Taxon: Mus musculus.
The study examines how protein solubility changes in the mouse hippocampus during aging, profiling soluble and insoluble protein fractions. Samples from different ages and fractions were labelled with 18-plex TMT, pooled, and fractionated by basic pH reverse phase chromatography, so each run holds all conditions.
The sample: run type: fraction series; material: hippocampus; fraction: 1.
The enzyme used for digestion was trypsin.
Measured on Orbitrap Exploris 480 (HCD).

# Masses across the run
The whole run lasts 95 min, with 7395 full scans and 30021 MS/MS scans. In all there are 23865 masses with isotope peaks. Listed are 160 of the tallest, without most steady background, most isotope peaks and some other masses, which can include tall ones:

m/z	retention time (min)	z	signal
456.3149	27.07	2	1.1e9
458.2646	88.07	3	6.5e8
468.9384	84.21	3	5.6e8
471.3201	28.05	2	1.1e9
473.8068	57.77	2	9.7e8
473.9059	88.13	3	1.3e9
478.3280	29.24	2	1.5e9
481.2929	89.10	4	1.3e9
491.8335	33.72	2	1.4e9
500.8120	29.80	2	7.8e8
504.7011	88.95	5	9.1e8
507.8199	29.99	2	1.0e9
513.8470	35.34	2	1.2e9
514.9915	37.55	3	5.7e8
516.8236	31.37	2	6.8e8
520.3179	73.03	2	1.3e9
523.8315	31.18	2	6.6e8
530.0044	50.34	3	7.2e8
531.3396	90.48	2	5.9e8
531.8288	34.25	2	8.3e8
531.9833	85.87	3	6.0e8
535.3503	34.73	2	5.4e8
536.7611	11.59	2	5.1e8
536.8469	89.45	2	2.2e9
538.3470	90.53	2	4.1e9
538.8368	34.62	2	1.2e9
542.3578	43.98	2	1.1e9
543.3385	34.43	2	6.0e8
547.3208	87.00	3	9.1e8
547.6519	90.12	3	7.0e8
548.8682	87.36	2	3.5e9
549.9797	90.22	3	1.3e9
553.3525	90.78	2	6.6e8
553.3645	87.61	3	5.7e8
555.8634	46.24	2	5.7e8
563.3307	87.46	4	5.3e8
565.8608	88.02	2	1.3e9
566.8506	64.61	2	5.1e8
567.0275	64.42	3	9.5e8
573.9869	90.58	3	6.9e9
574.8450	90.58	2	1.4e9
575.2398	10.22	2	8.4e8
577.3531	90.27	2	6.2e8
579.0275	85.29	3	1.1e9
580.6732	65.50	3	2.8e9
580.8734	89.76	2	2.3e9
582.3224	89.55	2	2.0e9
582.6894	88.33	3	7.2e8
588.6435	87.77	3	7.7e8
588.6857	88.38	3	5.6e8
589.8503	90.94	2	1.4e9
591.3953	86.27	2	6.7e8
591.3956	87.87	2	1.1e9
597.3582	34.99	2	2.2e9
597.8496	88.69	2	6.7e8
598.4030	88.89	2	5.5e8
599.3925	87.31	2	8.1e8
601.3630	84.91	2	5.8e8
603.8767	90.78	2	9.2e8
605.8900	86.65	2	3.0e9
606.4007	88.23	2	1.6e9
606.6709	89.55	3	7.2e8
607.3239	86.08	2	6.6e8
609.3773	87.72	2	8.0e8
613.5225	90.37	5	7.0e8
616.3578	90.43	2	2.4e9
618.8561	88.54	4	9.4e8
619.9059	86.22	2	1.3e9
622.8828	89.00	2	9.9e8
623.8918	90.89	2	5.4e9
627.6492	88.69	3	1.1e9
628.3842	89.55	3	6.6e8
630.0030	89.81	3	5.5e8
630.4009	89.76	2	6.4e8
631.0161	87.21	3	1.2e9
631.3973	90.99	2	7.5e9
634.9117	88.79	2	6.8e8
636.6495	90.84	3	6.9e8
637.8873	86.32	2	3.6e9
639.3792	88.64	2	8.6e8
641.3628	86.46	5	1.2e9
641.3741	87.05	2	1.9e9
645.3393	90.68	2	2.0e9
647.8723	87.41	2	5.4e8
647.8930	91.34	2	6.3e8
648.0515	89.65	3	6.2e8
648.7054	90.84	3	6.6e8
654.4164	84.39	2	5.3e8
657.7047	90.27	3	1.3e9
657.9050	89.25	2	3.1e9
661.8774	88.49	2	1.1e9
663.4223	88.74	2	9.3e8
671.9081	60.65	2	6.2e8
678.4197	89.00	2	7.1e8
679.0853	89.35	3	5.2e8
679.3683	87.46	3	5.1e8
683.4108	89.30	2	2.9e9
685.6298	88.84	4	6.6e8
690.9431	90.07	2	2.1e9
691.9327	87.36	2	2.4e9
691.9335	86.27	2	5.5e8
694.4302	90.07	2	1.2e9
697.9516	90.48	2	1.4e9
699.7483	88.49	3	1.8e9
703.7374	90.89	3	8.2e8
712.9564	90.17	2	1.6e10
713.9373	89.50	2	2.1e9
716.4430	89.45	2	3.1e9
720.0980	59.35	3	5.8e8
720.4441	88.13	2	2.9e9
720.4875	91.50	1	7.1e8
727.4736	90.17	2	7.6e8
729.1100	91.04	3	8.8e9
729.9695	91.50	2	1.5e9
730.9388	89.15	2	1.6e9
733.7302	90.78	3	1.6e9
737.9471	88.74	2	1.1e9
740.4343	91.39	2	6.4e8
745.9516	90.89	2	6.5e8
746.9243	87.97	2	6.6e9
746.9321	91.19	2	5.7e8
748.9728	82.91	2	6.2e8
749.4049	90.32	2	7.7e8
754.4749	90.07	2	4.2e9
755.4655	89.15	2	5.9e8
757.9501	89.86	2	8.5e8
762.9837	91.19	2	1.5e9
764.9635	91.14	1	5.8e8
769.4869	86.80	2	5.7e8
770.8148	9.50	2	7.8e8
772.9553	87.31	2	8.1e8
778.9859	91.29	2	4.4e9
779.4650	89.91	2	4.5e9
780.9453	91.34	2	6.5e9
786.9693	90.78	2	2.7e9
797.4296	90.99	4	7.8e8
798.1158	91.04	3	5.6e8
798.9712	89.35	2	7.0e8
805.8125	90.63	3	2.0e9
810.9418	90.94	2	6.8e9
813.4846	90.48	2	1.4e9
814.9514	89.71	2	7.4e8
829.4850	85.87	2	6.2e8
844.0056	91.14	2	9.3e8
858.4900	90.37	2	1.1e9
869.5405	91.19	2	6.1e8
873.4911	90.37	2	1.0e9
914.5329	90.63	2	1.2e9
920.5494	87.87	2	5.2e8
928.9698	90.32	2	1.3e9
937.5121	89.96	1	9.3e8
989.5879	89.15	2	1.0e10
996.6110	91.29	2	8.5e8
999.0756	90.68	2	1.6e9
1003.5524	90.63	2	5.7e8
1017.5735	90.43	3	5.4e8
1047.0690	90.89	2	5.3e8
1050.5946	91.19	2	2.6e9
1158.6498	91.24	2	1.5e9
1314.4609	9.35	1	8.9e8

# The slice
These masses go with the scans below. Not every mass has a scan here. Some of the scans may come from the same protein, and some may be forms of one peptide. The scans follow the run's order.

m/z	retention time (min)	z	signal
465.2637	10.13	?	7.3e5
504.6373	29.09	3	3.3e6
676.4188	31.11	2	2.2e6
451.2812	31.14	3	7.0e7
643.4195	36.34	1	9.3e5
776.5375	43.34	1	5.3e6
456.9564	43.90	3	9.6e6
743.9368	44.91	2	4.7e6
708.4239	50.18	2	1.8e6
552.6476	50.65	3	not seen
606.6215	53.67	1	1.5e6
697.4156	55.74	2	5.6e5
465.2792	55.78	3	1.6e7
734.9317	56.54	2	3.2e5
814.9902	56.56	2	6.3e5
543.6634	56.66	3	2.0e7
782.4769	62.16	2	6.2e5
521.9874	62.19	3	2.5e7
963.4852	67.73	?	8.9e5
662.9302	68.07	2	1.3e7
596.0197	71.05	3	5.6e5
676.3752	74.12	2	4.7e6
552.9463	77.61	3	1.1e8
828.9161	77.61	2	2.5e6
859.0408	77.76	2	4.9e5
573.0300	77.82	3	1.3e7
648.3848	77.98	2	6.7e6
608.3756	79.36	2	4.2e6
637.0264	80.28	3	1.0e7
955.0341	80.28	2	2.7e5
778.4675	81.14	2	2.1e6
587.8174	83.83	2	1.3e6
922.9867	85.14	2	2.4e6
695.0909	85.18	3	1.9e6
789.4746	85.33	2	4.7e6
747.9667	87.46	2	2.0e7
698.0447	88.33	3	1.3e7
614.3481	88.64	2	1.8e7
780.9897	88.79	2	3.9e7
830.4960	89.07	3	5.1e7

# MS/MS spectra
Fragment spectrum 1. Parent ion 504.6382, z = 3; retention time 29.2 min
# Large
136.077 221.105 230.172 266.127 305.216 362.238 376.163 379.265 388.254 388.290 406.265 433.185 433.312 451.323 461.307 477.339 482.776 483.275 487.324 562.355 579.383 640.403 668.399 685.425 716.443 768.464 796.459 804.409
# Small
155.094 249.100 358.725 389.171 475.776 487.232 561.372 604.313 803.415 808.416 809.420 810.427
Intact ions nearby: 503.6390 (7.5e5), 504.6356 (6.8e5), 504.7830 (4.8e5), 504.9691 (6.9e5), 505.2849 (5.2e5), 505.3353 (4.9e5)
Ions assigned: 451.323 y1; 579.383 y2; 716.443 y3; 358.725 y3++; 406.265 b1; 668.399 b3; 796.459 b4; 433.312 y1-H2O; 561.372 y2-H2O; 562.355 y2-NH3; 487.324 b2-H2O; 477.339 a2; 640.403 a3; 768.464 a4; 266.127 int(QH); 136.077 immonium Y; 305.216 whole tag
Match: [TMTpro]-TVYQHQK[TMTpro]
Reliability: near certain

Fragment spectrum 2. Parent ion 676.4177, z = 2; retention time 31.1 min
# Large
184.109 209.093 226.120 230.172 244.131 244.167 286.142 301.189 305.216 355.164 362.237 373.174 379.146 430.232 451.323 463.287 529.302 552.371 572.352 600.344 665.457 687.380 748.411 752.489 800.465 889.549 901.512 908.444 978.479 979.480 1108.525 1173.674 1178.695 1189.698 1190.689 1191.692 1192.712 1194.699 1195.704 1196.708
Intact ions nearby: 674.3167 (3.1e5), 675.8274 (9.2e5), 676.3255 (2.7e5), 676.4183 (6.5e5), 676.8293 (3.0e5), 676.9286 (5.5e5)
Ions assigned: 451.323 y1; 552.371 y2; 665.457 y3; 752.489 y4; 889.549 y5; 362.237 b1; 463.287 b2; 600.344 b3; 687.380 b4; 800.465 b5; 901.512 b6; 572.352 a3; 305.216 whole tag
Match: [TMTpro]-GTHSLTK[TMTpro]
Reliability: near certain

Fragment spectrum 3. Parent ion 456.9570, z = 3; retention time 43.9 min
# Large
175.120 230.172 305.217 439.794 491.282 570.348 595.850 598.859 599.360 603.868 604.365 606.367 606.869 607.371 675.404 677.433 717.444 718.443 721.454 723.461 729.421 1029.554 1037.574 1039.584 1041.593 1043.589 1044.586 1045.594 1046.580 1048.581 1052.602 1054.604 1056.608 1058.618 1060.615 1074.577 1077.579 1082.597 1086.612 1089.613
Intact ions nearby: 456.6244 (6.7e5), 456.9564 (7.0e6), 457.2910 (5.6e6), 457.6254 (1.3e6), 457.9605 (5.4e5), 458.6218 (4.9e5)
Ions assigned: 175.120 y1; 439.794 y5++; 491.282 b2; 604.365 b3; 675.404 b4; 677.433 y3-NH3; 305.217 whole tag
Match: [TMTpro]-ADLASK[TMTpro]R
Reliability: very likely

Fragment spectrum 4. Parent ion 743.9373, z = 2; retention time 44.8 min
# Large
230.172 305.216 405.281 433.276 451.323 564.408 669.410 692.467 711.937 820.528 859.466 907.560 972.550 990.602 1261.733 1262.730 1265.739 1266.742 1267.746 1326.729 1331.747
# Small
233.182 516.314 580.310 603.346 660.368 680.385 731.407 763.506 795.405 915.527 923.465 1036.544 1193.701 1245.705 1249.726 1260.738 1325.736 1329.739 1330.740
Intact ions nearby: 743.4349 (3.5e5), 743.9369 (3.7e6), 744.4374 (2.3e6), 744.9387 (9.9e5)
Ions assigned: 451.323 y1; 564.408 y2; 692.467 y3; 763.506 y4; 820.528 y5; 907.560 y6; 433.276 b1; 580.310 b2; 795.405 b5; 923.465 b6; 1036.544 b7; 990.602 y7-CH4SO; 516.314 b2-CH4SO; 603.346 b3-CH4SO; 660.368 b4-CH4SO; 731.407 b5-CH4SO; 859.466 b6-CH4SO; 972.550 b7-CH4SO; 405.281 a1; 711.937 p-CH4SO++; 305.216 whole tag
Match: [TMTpro]-QM[Oxidation]SGAQIK[TMTpro]
Reliability: near certain

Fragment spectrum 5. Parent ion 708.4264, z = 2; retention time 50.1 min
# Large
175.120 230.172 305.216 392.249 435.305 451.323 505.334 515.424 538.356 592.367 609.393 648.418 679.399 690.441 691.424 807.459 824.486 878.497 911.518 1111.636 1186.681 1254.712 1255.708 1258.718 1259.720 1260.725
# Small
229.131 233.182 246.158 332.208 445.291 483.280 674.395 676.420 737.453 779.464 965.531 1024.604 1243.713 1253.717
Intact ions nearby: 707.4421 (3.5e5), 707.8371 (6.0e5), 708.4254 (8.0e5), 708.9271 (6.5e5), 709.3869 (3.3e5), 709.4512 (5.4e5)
Ions assigned: 451.323 y1; 538.356 y2; 609.393 y3; 737.453 y4; 824.486 y5; 911.518 y6; 1024.604 y7; 392.249 b1; 505.334 b2; 592.367 b3; 679.399 b4; 807.459 b5; 878.497 b6; 965.531 b7; 779.464 a5; 305.216 whole tag
Match: [TMTpro]-SLSSQASK[TMTpro]
Reliability: near certain

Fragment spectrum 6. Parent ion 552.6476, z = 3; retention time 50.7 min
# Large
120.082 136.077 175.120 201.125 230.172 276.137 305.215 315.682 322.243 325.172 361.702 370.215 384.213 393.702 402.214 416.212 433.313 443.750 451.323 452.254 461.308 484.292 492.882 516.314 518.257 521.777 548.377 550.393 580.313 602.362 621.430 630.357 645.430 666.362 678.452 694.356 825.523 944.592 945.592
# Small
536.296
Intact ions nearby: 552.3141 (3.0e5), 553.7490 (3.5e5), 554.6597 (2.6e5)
Ions assigned: 451.323 y1; 550.393 y2; 621.430 y3; 678.452 y4; 825.523 y5; 452.254 b1; 580.313 b2; 694.356 b3; 416.212 b4++; 518.257 b6++; 433.313 y1-H2O; 516.314 b2-CH4SO; 630.357 b3-CH4SO; 666.362 a3; 276.137 int(FGA); 120.082 immonium F; 305.215 whole tag
Match: [TMTpro]-M[Oxidation]QNHFGAVK[TMTpro]
Reliability: near certain

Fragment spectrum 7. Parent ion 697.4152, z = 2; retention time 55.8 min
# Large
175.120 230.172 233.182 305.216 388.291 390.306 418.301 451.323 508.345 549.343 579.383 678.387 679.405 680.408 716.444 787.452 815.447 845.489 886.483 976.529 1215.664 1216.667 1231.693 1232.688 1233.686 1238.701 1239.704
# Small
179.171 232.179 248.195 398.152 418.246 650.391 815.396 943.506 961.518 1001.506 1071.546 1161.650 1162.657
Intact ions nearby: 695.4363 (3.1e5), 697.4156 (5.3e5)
Ions assigned: 451.323 y1; 508.345 y2; 579.383 y3; 716.444 y4; 845.489 y5; 976.529 y6; 418.301 b1; 549.343 b2; 678.387 b3; 815.447 b4; 886.483 b5; 943.506 b6; 390.306 a1; 650.391 a3; 787.452 a4; 398.152 int(MEH); 305.216 whole tag
Match: [TMTpro]-IMEHAGK[TMTpro]
Reliability: near certain

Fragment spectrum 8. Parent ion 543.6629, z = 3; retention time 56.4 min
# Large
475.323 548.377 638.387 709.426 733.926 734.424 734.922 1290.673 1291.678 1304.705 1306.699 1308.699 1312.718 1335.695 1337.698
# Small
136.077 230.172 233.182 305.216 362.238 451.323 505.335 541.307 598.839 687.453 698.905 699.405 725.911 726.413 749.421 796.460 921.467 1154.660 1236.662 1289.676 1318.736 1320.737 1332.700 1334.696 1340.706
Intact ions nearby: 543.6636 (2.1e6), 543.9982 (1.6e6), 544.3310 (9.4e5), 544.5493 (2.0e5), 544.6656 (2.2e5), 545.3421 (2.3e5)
Ions assigned: 451.323 y1; 548.377 y2; 1154.660 y7; 362.238 b1; 475.323 b2; 638.387 b3; 709.426 b4; 796.460 b5; 541.307 b7++; 687.453 y3-NH3; 136.077 immonium Y; 305.216 whole tag
Match: [TMTpro]-GIYASERPK[TMTpro]
Reliability: near certain

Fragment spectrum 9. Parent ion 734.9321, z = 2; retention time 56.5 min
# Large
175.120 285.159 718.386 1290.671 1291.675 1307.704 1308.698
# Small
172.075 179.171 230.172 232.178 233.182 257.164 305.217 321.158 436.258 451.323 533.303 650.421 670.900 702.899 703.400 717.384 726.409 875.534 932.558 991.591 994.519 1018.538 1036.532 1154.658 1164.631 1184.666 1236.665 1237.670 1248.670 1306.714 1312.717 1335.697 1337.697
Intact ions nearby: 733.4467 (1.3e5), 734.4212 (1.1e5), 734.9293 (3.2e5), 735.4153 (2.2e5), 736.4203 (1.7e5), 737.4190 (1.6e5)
Ions assigned: 451.323 y1; 650.421 y3; 875.534 y5; 932.558 y6; 436.258 b1; 1018.538 b7; 305.217 whole tag
Match: [TMTpro]-MTGPQAQK[TMTpro]
Reliability: very likely

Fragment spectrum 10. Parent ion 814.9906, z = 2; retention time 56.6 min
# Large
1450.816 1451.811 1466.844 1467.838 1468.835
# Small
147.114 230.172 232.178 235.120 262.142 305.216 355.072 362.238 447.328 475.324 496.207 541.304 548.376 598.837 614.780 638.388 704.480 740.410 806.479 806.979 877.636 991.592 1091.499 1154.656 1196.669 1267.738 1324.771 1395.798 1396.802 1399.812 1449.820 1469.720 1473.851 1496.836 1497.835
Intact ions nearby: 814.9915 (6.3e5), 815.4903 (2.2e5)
The same neutral mass as scan 8, at another charge and at about the same time. Shared peaks include that scan's b1, b2, b3, b7++, y2 and y7.
Ions assigned: 548.376 y2; 704.480 y3; 991.592 y6; 1154.656 y7; 1267.738 y8; 362.238 b1; 475.324 b2; 638.388 b3; 541.304 b7++; 447.328 a2; 806.479 p-NH3++; 305.216 whole tag; 806.979 p-NH3++ M+1
Match: [TMTpro]-GIYASERPK[TMTpro]
Reliability: near certain

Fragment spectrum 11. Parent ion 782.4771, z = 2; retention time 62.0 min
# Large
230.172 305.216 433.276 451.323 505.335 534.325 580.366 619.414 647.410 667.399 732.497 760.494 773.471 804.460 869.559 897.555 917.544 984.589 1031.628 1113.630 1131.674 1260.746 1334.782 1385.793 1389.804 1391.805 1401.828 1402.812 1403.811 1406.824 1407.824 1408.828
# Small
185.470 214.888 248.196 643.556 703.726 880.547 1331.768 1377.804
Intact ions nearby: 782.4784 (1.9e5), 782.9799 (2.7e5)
Ions assigned: 451.323 y1; 580.366 y2; 667.399 y3; 804.460 y4; 917.544 y5; 1131.674 y7; 433.276 b1; 534.325 b2; 647.410 b3; 760.494 b4; 897.555 b5; 984.589 b6; 1113.630 b7; 619.414 a3; 732.497 a4; 869.559 a5; 773.471 p-H2O++; 305.216 whole tag
Match: [TMTpro]-QTLLHSEK[TMTpro]
Reliability: near certain

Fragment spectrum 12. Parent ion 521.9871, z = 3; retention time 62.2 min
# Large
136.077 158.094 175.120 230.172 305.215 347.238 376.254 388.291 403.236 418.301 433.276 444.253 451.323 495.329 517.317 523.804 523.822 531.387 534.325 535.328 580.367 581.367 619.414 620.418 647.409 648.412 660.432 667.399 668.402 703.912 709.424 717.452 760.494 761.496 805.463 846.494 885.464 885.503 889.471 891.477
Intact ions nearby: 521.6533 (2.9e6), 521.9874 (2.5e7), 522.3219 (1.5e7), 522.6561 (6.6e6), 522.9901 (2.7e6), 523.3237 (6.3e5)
The same neutral mass as scan 11, at another charge and at about the same time. Recurring here: scan 11's b1, b2, b3, b4, y1, y2 and y3.
Ions assigned: 451.323 y1; 580.367 y2; 667.399 y3; 433.276 b1; 534.325 b2; 647.409 b3; 760.494 b4; 619.414 a3; 305.215 whole tag
Match: [TMTpro]-QTLLHSEK[TMTpro]
Reliability: near certain

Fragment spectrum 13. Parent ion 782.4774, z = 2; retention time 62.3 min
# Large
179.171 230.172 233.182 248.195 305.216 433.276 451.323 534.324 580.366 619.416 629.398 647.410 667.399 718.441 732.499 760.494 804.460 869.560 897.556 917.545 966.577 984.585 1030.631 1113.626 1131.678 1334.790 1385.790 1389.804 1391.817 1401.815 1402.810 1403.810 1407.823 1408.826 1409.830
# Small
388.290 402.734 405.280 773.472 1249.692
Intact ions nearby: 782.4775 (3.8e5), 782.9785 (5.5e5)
Same precursor as scan 11 and at about the same time. Recurring here: that scan's b6, b7, y1, y2, y3, y4, y5 and y7.
Ions assigned: 451.323 y1; 580.366 y2; 667.399 y3; 804.460 y4; 402.734 y4++; 917.545 y5; 1030.631 y6; 1131.678 y7; 433.276 b1; 534.324 b2; 647.410 b3; 760.494 b4; 897.556 b5; 984.585 b6; 1113.626 b7; 629.398 b3-H2O; 966.577 b6-H2O; 405.280 a1; 619.416 a3; 732.499 a4; 869.560 a5; 773.472 p-H2O++; 305.216 whole tag
Match: [TMTpro]-QTLLHSEK[TMTpro]
Reliability: near certain

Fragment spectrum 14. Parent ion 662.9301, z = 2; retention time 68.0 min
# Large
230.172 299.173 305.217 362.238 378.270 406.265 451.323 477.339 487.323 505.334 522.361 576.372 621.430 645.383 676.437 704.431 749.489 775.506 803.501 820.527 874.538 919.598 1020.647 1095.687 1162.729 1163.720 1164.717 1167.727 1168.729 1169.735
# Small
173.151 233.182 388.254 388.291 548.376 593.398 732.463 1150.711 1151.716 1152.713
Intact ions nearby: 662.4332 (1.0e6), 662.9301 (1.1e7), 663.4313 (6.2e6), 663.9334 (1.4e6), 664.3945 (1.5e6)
Ions assigned: 451.323 y1; 522.361 y2; 621.430 y3; 749.489 y4; 820.527 y5; 919.598 y6; 406.265 b1; 505.334 b2; 576.372 b3; 704.431 b4; 803.501 b5; 874.538 b6; 732.463 y4-NH3; 487.323 b2-H2O; 378.270 a1; 477.339 a2; 548.376 a3; 676.437 a4; 775.506 a5; 299.173 int(VAQ); 305.217 whole tag
Match: [TMTpro]-TVAQVAK[TMTpro]
Reliability: near certain

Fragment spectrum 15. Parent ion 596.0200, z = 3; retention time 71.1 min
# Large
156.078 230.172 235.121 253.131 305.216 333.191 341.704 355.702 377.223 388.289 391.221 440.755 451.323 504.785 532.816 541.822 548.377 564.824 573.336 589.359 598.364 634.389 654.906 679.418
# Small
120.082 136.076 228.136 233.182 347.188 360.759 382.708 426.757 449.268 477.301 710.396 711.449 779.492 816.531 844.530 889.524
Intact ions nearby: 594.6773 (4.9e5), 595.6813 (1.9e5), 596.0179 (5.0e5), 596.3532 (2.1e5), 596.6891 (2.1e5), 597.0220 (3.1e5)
Ions assigned: 451.323 y1; 548.377 y2; 679.418 y3; 573.336 b3; 710.396 b4; 355.702 b4++; 391.221 b5++; 440.755 b6++; 504.785 b7++; 889.524 y5-NH3; 347.188 b4-NH3++; 382.708 b5-NH3++; 228.136 int(VQ); 305.216 whole tag
Match: [TMTpro]-GPNHAVQVMPK[TMTpro]
Reliability: near certain

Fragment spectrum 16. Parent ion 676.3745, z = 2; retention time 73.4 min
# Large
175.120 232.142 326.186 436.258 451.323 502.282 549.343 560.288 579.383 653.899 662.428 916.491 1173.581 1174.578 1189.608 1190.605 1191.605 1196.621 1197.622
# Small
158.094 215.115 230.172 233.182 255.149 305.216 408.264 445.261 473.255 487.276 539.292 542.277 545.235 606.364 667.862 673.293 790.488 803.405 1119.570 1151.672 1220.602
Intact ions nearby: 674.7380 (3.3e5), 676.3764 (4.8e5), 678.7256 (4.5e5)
Ions assigned: 175.120 y1; 232.142 y2; 803.405 y7; 916.491 y8; 436.258 b1; 549.343 b2; 662.428 b3; 790.488 b4; 158.094 y1-NH3; 215.115 y2-NH3; 545.235 y5-NH3; 673.293 y6-NH3; 408.264 a1; 667.862 p-NH3++; 305.216 whole tag
Match: [TMTpro]-MLLQNSEGR
Reliability: near certain

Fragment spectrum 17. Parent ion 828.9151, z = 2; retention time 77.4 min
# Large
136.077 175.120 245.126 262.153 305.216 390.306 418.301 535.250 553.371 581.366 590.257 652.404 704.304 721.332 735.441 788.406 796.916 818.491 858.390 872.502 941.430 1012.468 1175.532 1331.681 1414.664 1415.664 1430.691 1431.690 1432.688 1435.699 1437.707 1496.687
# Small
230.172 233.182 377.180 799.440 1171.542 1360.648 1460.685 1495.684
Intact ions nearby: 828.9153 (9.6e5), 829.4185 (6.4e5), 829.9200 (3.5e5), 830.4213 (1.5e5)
Ions assigned: 175.120 y1; 262.153 y2; 377.180 y3; 535.250 y5; 721.332 y6; 858.390 y7; 418.301 b1; 581.366 b2; 652.404 b3; 799.440 b4; 245.126 y2-NH3; 704.304 y6-NH3; 941.430 y8-CH4SO; 1012.468 y9-CH4SO; 1175.532 y10-CH4SO; 735.441 b4-CH4SO; 872.502 b5-CH4SO; 1331.681 b9-CH4SO; 390.306 a1; 553.371 a2; 796.916 p-CH4SO++; 136.077 immonium Y; 305.216 whole tag
Match: [TMTpro]-IYAM[Oxidation]HWGTDSR
Reliability: near certain

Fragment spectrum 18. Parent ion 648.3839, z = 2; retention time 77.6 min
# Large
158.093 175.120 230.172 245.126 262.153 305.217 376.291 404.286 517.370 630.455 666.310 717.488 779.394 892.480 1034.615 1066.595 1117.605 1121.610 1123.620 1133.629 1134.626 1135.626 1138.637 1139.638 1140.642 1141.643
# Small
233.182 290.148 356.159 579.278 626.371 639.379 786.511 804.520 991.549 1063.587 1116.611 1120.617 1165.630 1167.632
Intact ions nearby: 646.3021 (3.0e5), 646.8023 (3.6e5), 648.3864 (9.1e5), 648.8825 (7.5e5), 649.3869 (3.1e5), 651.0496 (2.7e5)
Ions assigned: 175.120 y1; 262.153 y2; 579.278 y5; 666.310 y6; 779.394 y7; 892.480 y8; 404.286 b1; 517.370 b2; 630.455 b3; 717.488 b4; 804.520 b5; 1034.615 b7; 158.093 y1-NH3; 245.126 y2-NH3; 786.511 b5-H2O; 376.291 a1; 639.379 p-H2O++; 305.217 whole tag
Match: [TMTpro]-VLLSSTESR
Reliability: near certain

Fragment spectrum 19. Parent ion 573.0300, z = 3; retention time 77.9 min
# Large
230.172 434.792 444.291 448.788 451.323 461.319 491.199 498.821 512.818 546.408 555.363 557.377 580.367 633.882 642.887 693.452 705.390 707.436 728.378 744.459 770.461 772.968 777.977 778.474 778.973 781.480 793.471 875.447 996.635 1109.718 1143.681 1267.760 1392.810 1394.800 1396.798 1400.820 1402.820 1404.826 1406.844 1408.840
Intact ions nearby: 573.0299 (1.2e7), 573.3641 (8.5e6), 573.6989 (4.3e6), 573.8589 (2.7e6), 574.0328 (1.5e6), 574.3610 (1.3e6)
Ions assigned: 451.323 y1; 580.367 y2; 693.452 y3; 1143.681 y7; 461.319 b1; 448.788 b5++; 512.818 b6++; 633.882 b8++; 557.377 b2-NH3; 546.408 a2
Match: [TMTpro]-RLPPQQIEK[TMTpro]
Reliability: near certain

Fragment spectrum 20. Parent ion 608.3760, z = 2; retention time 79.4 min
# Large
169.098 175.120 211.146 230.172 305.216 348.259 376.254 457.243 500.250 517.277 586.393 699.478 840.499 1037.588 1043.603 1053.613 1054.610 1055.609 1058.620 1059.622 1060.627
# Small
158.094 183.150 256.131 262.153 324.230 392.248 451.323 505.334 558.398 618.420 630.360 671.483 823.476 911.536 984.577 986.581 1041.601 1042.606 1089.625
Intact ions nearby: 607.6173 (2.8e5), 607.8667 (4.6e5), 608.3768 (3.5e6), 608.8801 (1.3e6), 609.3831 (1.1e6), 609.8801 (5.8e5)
Ions assigned: 175.120 y1; 262.153 y2; 517.277 y5; 630.360 y6; 840.499 y8; 376.254 b1; 586.393 b3; 699.478 b4; 158.094 y1-NH3; 500.250 y5-NH3; 823.476 y8-NH3; 348.259 a1; 558.398 a3; 671.483 a4; 256.131 int(PAS); 324.230 int(PLI); 305.216 whole tag
Match: [TMTpro]-APLIPASSR
Reliability: near certain

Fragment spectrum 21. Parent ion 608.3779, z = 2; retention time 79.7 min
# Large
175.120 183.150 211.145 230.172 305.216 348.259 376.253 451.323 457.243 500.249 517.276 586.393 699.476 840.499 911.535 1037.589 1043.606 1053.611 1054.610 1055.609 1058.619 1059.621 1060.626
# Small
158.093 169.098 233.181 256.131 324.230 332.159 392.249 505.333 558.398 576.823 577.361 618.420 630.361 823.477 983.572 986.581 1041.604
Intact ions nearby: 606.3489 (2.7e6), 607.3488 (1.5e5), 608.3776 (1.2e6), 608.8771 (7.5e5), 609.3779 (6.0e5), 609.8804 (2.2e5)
Same precursor as scan 20 and at about the same time. The peaks in common include scan 20's b1, b3, b4, y1, y5, y6 and y8.
Ions assigned: 175.120 y1; 517.276 y5; 630.361 y6; 840.499 y8; 376.253 b1; 586.393 b3; 699.476 b4; 158.093 y1-NH3; 332.159 y3-NH3; 500.249 y5-NH3; 823.477 y8-NH3; 348.259 a1; 558.398 a3; 256.131 int(PAS); 324.230 int(PLI); 305.216 whole tag
Match: [TMTpro]-APLIPASSR
Reliability: near certain

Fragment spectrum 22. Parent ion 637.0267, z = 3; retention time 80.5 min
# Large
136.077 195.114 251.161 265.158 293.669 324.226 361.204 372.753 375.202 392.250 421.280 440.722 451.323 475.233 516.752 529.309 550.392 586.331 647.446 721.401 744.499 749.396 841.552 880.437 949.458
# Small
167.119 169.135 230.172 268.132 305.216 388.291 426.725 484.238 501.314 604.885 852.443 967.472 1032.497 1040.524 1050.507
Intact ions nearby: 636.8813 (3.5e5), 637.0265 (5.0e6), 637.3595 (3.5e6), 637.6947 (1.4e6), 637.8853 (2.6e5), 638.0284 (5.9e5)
Ions assigned: 451.323 y1; 550.392 y2; 647.446 y3; 324.226 y3++; 744.499 y4; 372.753 y4++; 841.552 y5; 421.280 y5++; 392.250 b1; 529.309 b2; 265.158 b2++; 586.331 b3; 293.669 b3++; 749.396 b4; 375.202 b4++; 880.437 b5; 440.722 b5++; 967.472 b6; 484.238 b6++; 949.458 b6-H2O; 475.233 b6-H2O++; 1050.507 b7-H2O; 501.314 a2; 721.401 a4; 852.443 a5; 167.119 int(PP-CO); 195.114 int(PP); 136.077 immonium Y; 305.216 whole tag
Match: [TMTpro]-SHGYMSTPPPVK[TMTpro]
Reliability: near certain

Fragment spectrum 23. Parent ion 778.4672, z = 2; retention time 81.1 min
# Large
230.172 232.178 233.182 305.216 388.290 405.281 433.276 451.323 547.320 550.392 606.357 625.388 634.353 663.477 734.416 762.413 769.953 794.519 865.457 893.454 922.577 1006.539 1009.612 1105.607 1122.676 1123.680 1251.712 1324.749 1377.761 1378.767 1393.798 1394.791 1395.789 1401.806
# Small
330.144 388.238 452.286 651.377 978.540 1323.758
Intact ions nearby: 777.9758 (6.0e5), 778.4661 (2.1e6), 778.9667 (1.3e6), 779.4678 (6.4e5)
Ions assigned: 451.323 y1; 550.392 y2; 663.477 y3; 794.519 y4; 922.577 y5; 1009.612 y6; 433.276 b1; 547.320 b2; 634.353 b3; 762.413 b4; 893.454 b5; 1006.539 b6; 1105.607 b7; 405.281 a1; 606.357 a3; 734.416 a4; 865.457 a5; 978.540 a6; 769.953 p-NH3++; 330.144 int(NSQ); 305.216 whole tag
Match: [TMTpro]-QNSQMIVK[TMTpro]
Reliability: near certain

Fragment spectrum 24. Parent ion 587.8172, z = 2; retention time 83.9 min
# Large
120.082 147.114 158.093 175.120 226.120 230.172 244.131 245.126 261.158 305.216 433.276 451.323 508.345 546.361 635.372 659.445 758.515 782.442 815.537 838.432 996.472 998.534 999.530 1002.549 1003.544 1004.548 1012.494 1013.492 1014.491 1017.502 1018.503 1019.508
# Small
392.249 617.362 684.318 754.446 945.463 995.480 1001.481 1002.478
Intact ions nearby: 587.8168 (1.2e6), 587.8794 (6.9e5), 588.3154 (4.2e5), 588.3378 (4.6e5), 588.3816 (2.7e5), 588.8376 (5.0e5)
Ions assigned: 175.120 y1; 684.318 y6; 392.249 b1; 635.372 b4; 782.442 b5; 158.093 y1-NH3; 245.126 y2-NH3; 617.362 b4-H2O; 754.446 a5; 120.082 immonium F; 305.216 whole tag
Match: [TMTpro]-SVGSFMSR
Reliability: near certain

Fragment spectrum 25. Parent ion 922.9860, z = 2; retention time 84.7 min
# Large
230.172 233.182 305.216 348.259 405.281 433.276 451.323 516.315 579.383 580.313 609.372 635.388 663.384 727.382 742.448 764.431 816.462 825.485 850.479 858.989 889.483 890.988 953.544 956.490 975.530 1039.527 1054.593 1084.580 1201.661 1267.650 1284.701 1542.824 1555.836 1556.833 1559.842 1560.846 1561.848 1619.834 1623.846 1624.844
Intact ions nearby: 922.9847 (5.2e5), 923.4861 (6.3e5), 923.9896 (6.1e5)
Ions assigned: 451.323 y1; 579.383 y2; 742.448 y3; 889.483 y4; 433.276 b1; 580.313 b2; 727.382 b3; 956.490 b5; 825.485 y4-CH4SO; 953.544 y5-CH4SO; 1054.593 y6-CH4SO; 1201.661 y7-CH4SO; 516.315 b2-CH4SO; 663.384 b3-CH4SO; 764.431 b4-CH4SO; 1039.527 b6-CH4SO; 405.281 a1; 890.988 p-CH4SO++; 305.216 whole tag
Match: [TMTpro]-QM[Oxidation]FTQM[Oxidation]YQK[TMTpro]
Reliability: near certain

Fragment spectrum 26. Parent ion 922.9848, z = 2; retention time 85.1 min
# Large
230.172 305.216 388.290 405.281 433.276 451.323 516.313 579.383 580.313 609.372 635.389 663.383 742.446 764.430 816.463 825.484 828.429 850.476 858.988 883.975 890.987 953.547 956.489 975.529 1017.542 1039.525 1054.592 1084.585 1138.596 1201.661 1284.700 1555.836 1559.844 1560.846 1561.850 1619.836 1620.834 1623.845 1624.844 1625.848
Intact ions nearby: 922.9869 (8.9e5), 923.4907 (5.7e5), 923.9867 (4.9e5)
The same precursor as scan 25 and at about the same time. Recurring here: scan 25's b1, b2, b5, y1, y2 and y3.
Ions assigned: 451.323 y1; 579.383 y2; 742.446 y3; 1017.542 y5; 433.276 b1; 580.313 b2; 828.429 b4; 956.489 b5; 825.484 y4-CH4SO; 953.547 y5-CH4SO; 1054.592 y6-CH4SO; 1201.661 y7-CH4SO; 516.313 b2-CH4SO; 663.383 b3-CH4SO; 764.430 b4-CH4SO; 1039.525 b6-CH4SO; 405.281 a1; 890.987 p-CH4SO++; 305.216 whole tag
Match: [TMTpro]-QM[Oxidation]FTQM[Oxidation]YQK[TMTpro]
Reliability: near certain

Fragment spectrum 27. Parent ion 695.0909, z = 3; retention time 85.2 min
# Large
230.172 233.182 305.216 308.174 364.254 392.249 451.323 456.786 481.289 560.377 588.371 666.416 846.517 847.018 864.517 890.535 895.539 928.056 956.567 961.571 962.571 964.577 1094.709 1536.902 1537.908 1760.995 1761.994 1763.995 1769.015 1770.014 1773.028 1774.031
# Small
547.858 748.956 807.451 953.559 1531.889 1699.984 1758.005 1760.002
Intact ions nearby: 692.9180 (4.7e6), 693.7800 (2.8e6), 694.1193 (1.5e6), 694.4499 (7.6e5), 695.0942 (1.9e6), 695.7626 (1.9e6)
Ions assigned: 451.323 y1; 666.416 y3; 864.517 y5; 961.571 y6; 481.289 y6++; 846.517 y13++; 392.249 b1; 588.371 b3; 456.786 b6++; 895.539 b6-NH3; 364.254 a1; 560.377 a3; 305.216 whole tag; 847.018 y13++ M+1
Match: [TMTpro]-SPVPARPLPPTSQK[TMTpro]
Reliability: near certain

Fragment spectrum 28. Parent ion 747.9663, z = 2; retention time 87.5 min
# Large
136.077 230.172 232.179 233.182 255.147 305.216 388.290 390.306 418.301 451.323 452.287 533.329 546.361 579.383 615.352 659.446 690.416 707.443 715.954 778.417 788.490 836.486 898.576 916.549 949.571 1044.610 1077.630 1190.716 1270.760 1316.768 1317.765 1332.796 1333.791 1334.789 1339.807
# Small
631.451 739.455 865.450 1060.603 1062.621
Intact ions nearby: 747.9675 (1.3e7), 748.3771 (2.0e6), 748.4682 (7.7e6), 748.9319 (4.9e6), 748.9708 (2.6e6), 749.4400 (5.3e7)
Ions assigned: 451.323 y1; 579.383 y2; 707.443 y3; 836.486 y4; 949.571 y5; 1077.630 y6; 418.301 b1; 546.361 b2; 659.446 b3; 788.490 b4; 916.549 b5; 1044.610 b6; 690.416 y3-NH3; 1060.603 y6-NH3; 390.306 a1; 631.451 a3; 739.455 p-NH3++; 305.216 whole tag
Match: [TMTpro]-LQLEQQK[TMTpro]
Reliability: near certain

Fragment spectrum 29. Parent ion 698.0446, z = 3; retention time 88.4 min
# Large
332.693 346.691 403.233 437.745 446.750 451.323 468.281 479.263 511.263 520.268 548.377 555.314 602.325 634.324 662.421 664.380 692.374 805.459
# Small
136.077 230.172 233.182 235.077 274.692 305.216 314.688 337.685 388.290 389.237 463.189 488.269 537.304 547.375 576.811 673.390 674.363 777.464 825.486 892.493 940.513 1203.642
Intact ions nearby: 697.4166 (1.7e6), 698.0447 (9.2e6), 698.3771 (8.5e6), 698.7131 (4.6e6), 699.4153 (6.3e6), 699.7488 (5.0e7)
Ions assigned: 451.323 y1; 548.377 y2; 274.692 y2++; 662.421 y3; 825.486 y4; 940.513 y5; 468.281 b1; 555.314 b2; 692.374 b3; 346.691 b3++; 805.459 b4; 403.233 b4++; 892.493 b5; 446.750 b5++; 520.268 b6++; 576.811 b7++; 634.324 b8++; 537.304 b2-H2O; 674.363 b3-H2O; 337.685 b3-H2O++; 437.745 b5-H2O++; 511.263 b6-H2O++; 1203.642 b8-CH4SO; 664.380 a3; 777.464 a4; 235.077 int(SM[Oxidation]); 463.189 int(SM[Oxidation]LD); 136.077 immonium Y; 305.216 whole tag
Match: [TMTpro]-YSHISM[Oxidation]LDYNPK[TMTpro]
Reliability: near certain

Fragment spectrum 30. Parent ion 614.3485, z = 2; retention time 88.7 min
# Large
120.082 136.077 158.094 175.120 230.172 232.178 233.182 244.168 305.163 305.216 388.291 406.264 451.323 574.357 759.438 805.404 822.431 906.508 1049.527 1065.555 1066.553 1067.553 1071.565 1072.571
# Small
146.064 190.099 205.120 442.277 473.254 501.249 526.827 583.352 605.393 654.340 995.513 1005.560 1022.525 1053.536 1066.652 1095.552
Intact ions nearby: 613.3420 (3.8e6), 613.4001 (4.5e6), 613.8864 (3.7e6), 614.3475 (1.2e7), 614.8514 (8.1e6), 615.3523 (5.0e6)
Ions assigned: 175.120 y1; 654.340 y6; 822.431 y8; 406.264 b1; 574.357 b3; 759.438 b6; 906.508 b7; 158.094 y1-NH3; 305.163 y2-NH3; 805.404 y8-NH3; 501.249 int(PAAGGF); 120.082 immonium F; 305.216 whole tag
Match: [TMTpro]-TPAAGGFFR
Reliability: near certain

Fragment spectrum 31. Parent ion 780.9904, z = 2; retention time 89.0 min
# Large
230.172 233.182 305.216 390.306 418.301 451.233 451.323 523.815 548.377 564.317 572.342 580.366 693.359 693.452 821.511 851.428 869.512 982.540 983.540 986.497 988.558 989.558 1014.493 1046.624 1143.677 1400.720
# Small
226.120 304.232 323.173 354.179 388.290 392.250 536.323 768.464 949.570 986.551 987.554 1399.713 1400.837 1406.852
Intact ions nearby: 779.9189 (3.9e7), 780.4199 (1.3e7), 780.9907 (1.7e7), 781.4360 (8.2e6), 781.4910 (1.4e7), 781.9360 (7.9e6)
Compared with scan 19, the neutral mass is about 156.10 Da lighter. Shared peaks include that scan's y1, y2, y3 and y7.
Ions assigned: 451.323 y1; 580.366 y2; 693.452 y3; 821.511 y4; 949.570 y5; 1046.624 y6; 523.815 y6++; 1143.677 y7; 572.342 y7++; 418.301 b1; 390.306 a1; 226.120 int(PQ); 323.173 int(PPQ); 354.179 int(PQQ); 451.233 int(PPQQ); 564.317 int(PPQQI); 305.216 whole tag
Match: [TMTpro]-LPPQQIEK[TMTpro]
Reliability: near certain
Likely interfering peptide: [TMTpro]-SWDTGYPK[TMTpro] [z=2] - 548.377 y2; 693.359 b3; 768.464 y4; 851.428 b5; 869.512 y5; 1014.493 b6

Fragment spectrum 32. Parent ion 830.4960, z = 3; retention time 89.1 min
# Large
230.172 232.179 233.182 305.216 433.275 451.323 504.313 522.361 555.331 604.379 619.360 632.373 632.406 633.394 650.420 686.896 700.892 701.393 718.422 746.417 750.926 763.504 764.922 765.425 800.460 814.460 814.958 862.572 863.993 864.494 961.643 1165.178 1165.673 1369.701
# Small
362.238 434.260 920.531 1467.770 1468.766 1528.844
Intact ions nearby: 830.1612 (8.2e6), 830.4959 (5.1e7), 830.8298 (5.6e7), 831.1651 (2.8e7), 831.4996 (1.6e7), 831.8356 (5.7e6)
Ions assigned: 451.323 y1; 522.361 y2; 650.420 y3; 763.504 y4; 862.572 y5; 961.643 y6; 434.260 b1; 555.331 b4++; 619.360 b5++; 700.892 b6++; 1528.844 b7; 764.922 b7++; 814.460 b8++; 863.993 b9++; 920.531 b10++; 632.406 y3-H2O; 633.394 y3-NH3; 305.216 whole tag; 765.425 b7++ M+1; 814.958 b8++ M+1; 864.494 b9++ M+1
Match: [TMTpro]-ENK[TMTpro]EQYQVVIQAK[TMTpro]
Reliability: near certain

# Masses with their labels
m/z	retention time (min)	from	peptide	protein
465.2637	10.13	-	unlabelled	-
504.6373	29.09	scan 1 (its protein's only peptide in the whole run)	[TMTpro]-TVYQHQK[TMTpro]	CSN1S2 of Bos taurus, a contaminant (rests on one peptide)
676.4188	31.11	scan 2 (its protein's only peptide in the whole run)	[TMTpro]-GTHSLTK[TMTpro]	Cst3 (rests on one peptide)
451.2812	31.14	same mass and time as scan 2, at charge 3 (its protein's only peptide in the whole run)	[TMTpro]-GTHSLTK[TMTpro]	Cst3 (rests on one peptide)
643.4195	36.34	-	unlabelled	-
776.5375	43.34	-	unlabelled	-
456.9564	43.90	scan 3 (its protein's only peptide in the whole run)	[TMTpro]-ADLASK[TMTpro]R	Rab5c (rests on one peptide)
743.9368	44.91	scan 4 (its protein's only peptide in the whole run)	[TMTpro]-QM[Oxidation]SGAQIK[TMTpro]	Pcbp1 (or a close relative) (rests on one peptide)
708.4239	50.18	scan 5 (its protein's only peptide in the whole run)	[TMTpro]-SLSSQASK[TMTpro]	Fn3k (rests on one peptide)
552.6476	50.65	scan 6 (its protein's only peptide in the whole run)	[TMTpro]-M[Oxidation]QNHFGAVK[TMTpro]	Nup54 (rests on one peptide)
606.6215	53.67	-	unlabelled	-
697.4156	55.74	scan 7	[TMTpro]-IMEHAGK[TMTpro]	Snrnp200
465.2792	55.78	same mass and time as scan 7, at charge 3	[TMTpro]-IMEHAGK[TMTpro]	Snrnp200
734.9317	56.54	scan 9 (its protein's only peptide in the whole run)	[TMTpro]-MTGPQAQK[TMTpro]	Ptpn14 (rests on one peptide)
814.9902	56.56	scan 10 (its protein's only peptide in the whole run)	[TMTpro]-GIYASERPK[TMTpro]	Dact3 (rests on one peptide)
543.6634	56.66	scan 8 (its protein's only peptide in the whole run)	[TMTpro]-GIYASERPK[TMTpro]	Dact3 (rests on one peptide)
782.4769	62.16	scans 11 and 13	[TMTpro]-QTLLHSEK[TMTpro]	Ppp1r12a
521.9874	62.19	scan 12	[TMTpro]-QTLLHSEK[TMTpro]	Ppp1r12a
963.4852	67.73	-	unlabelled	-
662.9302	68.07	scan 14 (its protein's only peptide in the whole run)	[TMTpro]-TVAQVAK[TMTpro]	Chid1 (rests on one peptide)
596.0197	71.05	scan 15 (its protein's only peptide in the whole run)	[TMTpro]-GPNHAVQVMPK[TMTpro]	Glra3 (rests on one peptide)
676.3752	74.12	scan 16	[TMTpro]-MLLQNSEGR	Snrnp200
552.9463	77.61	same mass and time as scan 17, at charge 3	[TMTpro]-IYAM[Oxidation]HWGTDSR	Gnb2 (or a close relative)
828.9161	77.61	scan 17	[TMTpro]-IYAM[Oxidation]HWGTDSR	Gnb2 (or a close relative)
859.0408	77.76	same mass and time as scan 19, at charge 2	[TMTpro]-RLPPQQIEK[TMTpro]	Capzb
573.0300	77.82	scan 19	[TMTpro]-RLPPQQIEK[TMTpro]	Capzb
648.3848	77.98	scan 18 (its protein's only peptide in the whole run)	[TMTpro]-VLLSSTESR	Ppp1r21 (rests on one peptide)
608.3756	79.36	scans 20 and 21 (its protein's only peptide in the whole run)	[TMTpro]-APLIPASSR	Cc2d1a (rests on one peptide)
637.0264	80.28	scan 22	[TMTpro]-SHGYMSTPPPVK[TMTpro]	Fam210a
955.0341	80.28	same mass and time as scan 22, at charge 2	[TMTpro]-SHGYMSTPPPVK[TMTpro]	Fam210a
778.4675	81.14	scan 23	[TMTpro]-QNSQMIVK[TMTpro]	Myo18a
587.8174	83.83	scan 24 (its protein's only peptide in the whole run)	[TMTpro]-SVGSFMSR	Usp31 (rests on one peptide)
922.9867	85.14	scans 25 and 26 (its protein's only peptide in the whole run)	[TMTpro]-QM[Oxidation]FTQM[Oxidation]YQK[TMTpro]	Anxa7 (rests on one peptide)
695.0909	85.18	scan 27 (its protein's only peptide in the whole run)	[TMTpro]-SPVPARPLPPTSQK[TMTpro]	Lsm14a (rests on one peptide)
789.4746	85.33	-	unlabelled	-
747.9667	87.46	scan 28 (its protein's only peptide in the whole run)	[TMTpro]-LQLEQQK[TMTpro]	Mrtfa (rests on one peptide)
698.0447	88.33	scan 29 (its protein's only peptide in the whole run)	[TMTpro]-YSHISM[Oxidation]LDYNPK[TMTpro]	Olfm1 (rests on one peptide)
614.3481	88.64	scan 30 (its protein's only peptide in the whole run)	[TMTpro]-TPAAGGFFR	Jph4 (rests on one peptide)
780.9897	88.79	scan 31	[TMTpro]-LPPQQIEK[TMTpro]	Capzb
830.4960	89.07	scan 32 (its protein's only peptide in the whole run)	[TMTpro]-ENK[TMTpro]EQYQVVIQAK[TMTpro]	Cdh10 (or a close relative) (rests on one peptide)

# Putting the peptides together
- Scans 7 and 16: 2 peptides of U5 small nuclear ribonucleoprotein 200 kDa helicase (Snrnp200, Q6P4T2). These scans cover residues 712-718 and 1367-1375 of its 2136 residues.
- Scans 19 and 31: 2 peptides of F-actin-capping protein subunit beta (Capzb, P47757). These scans cover residues 15-23 of its 277 residues.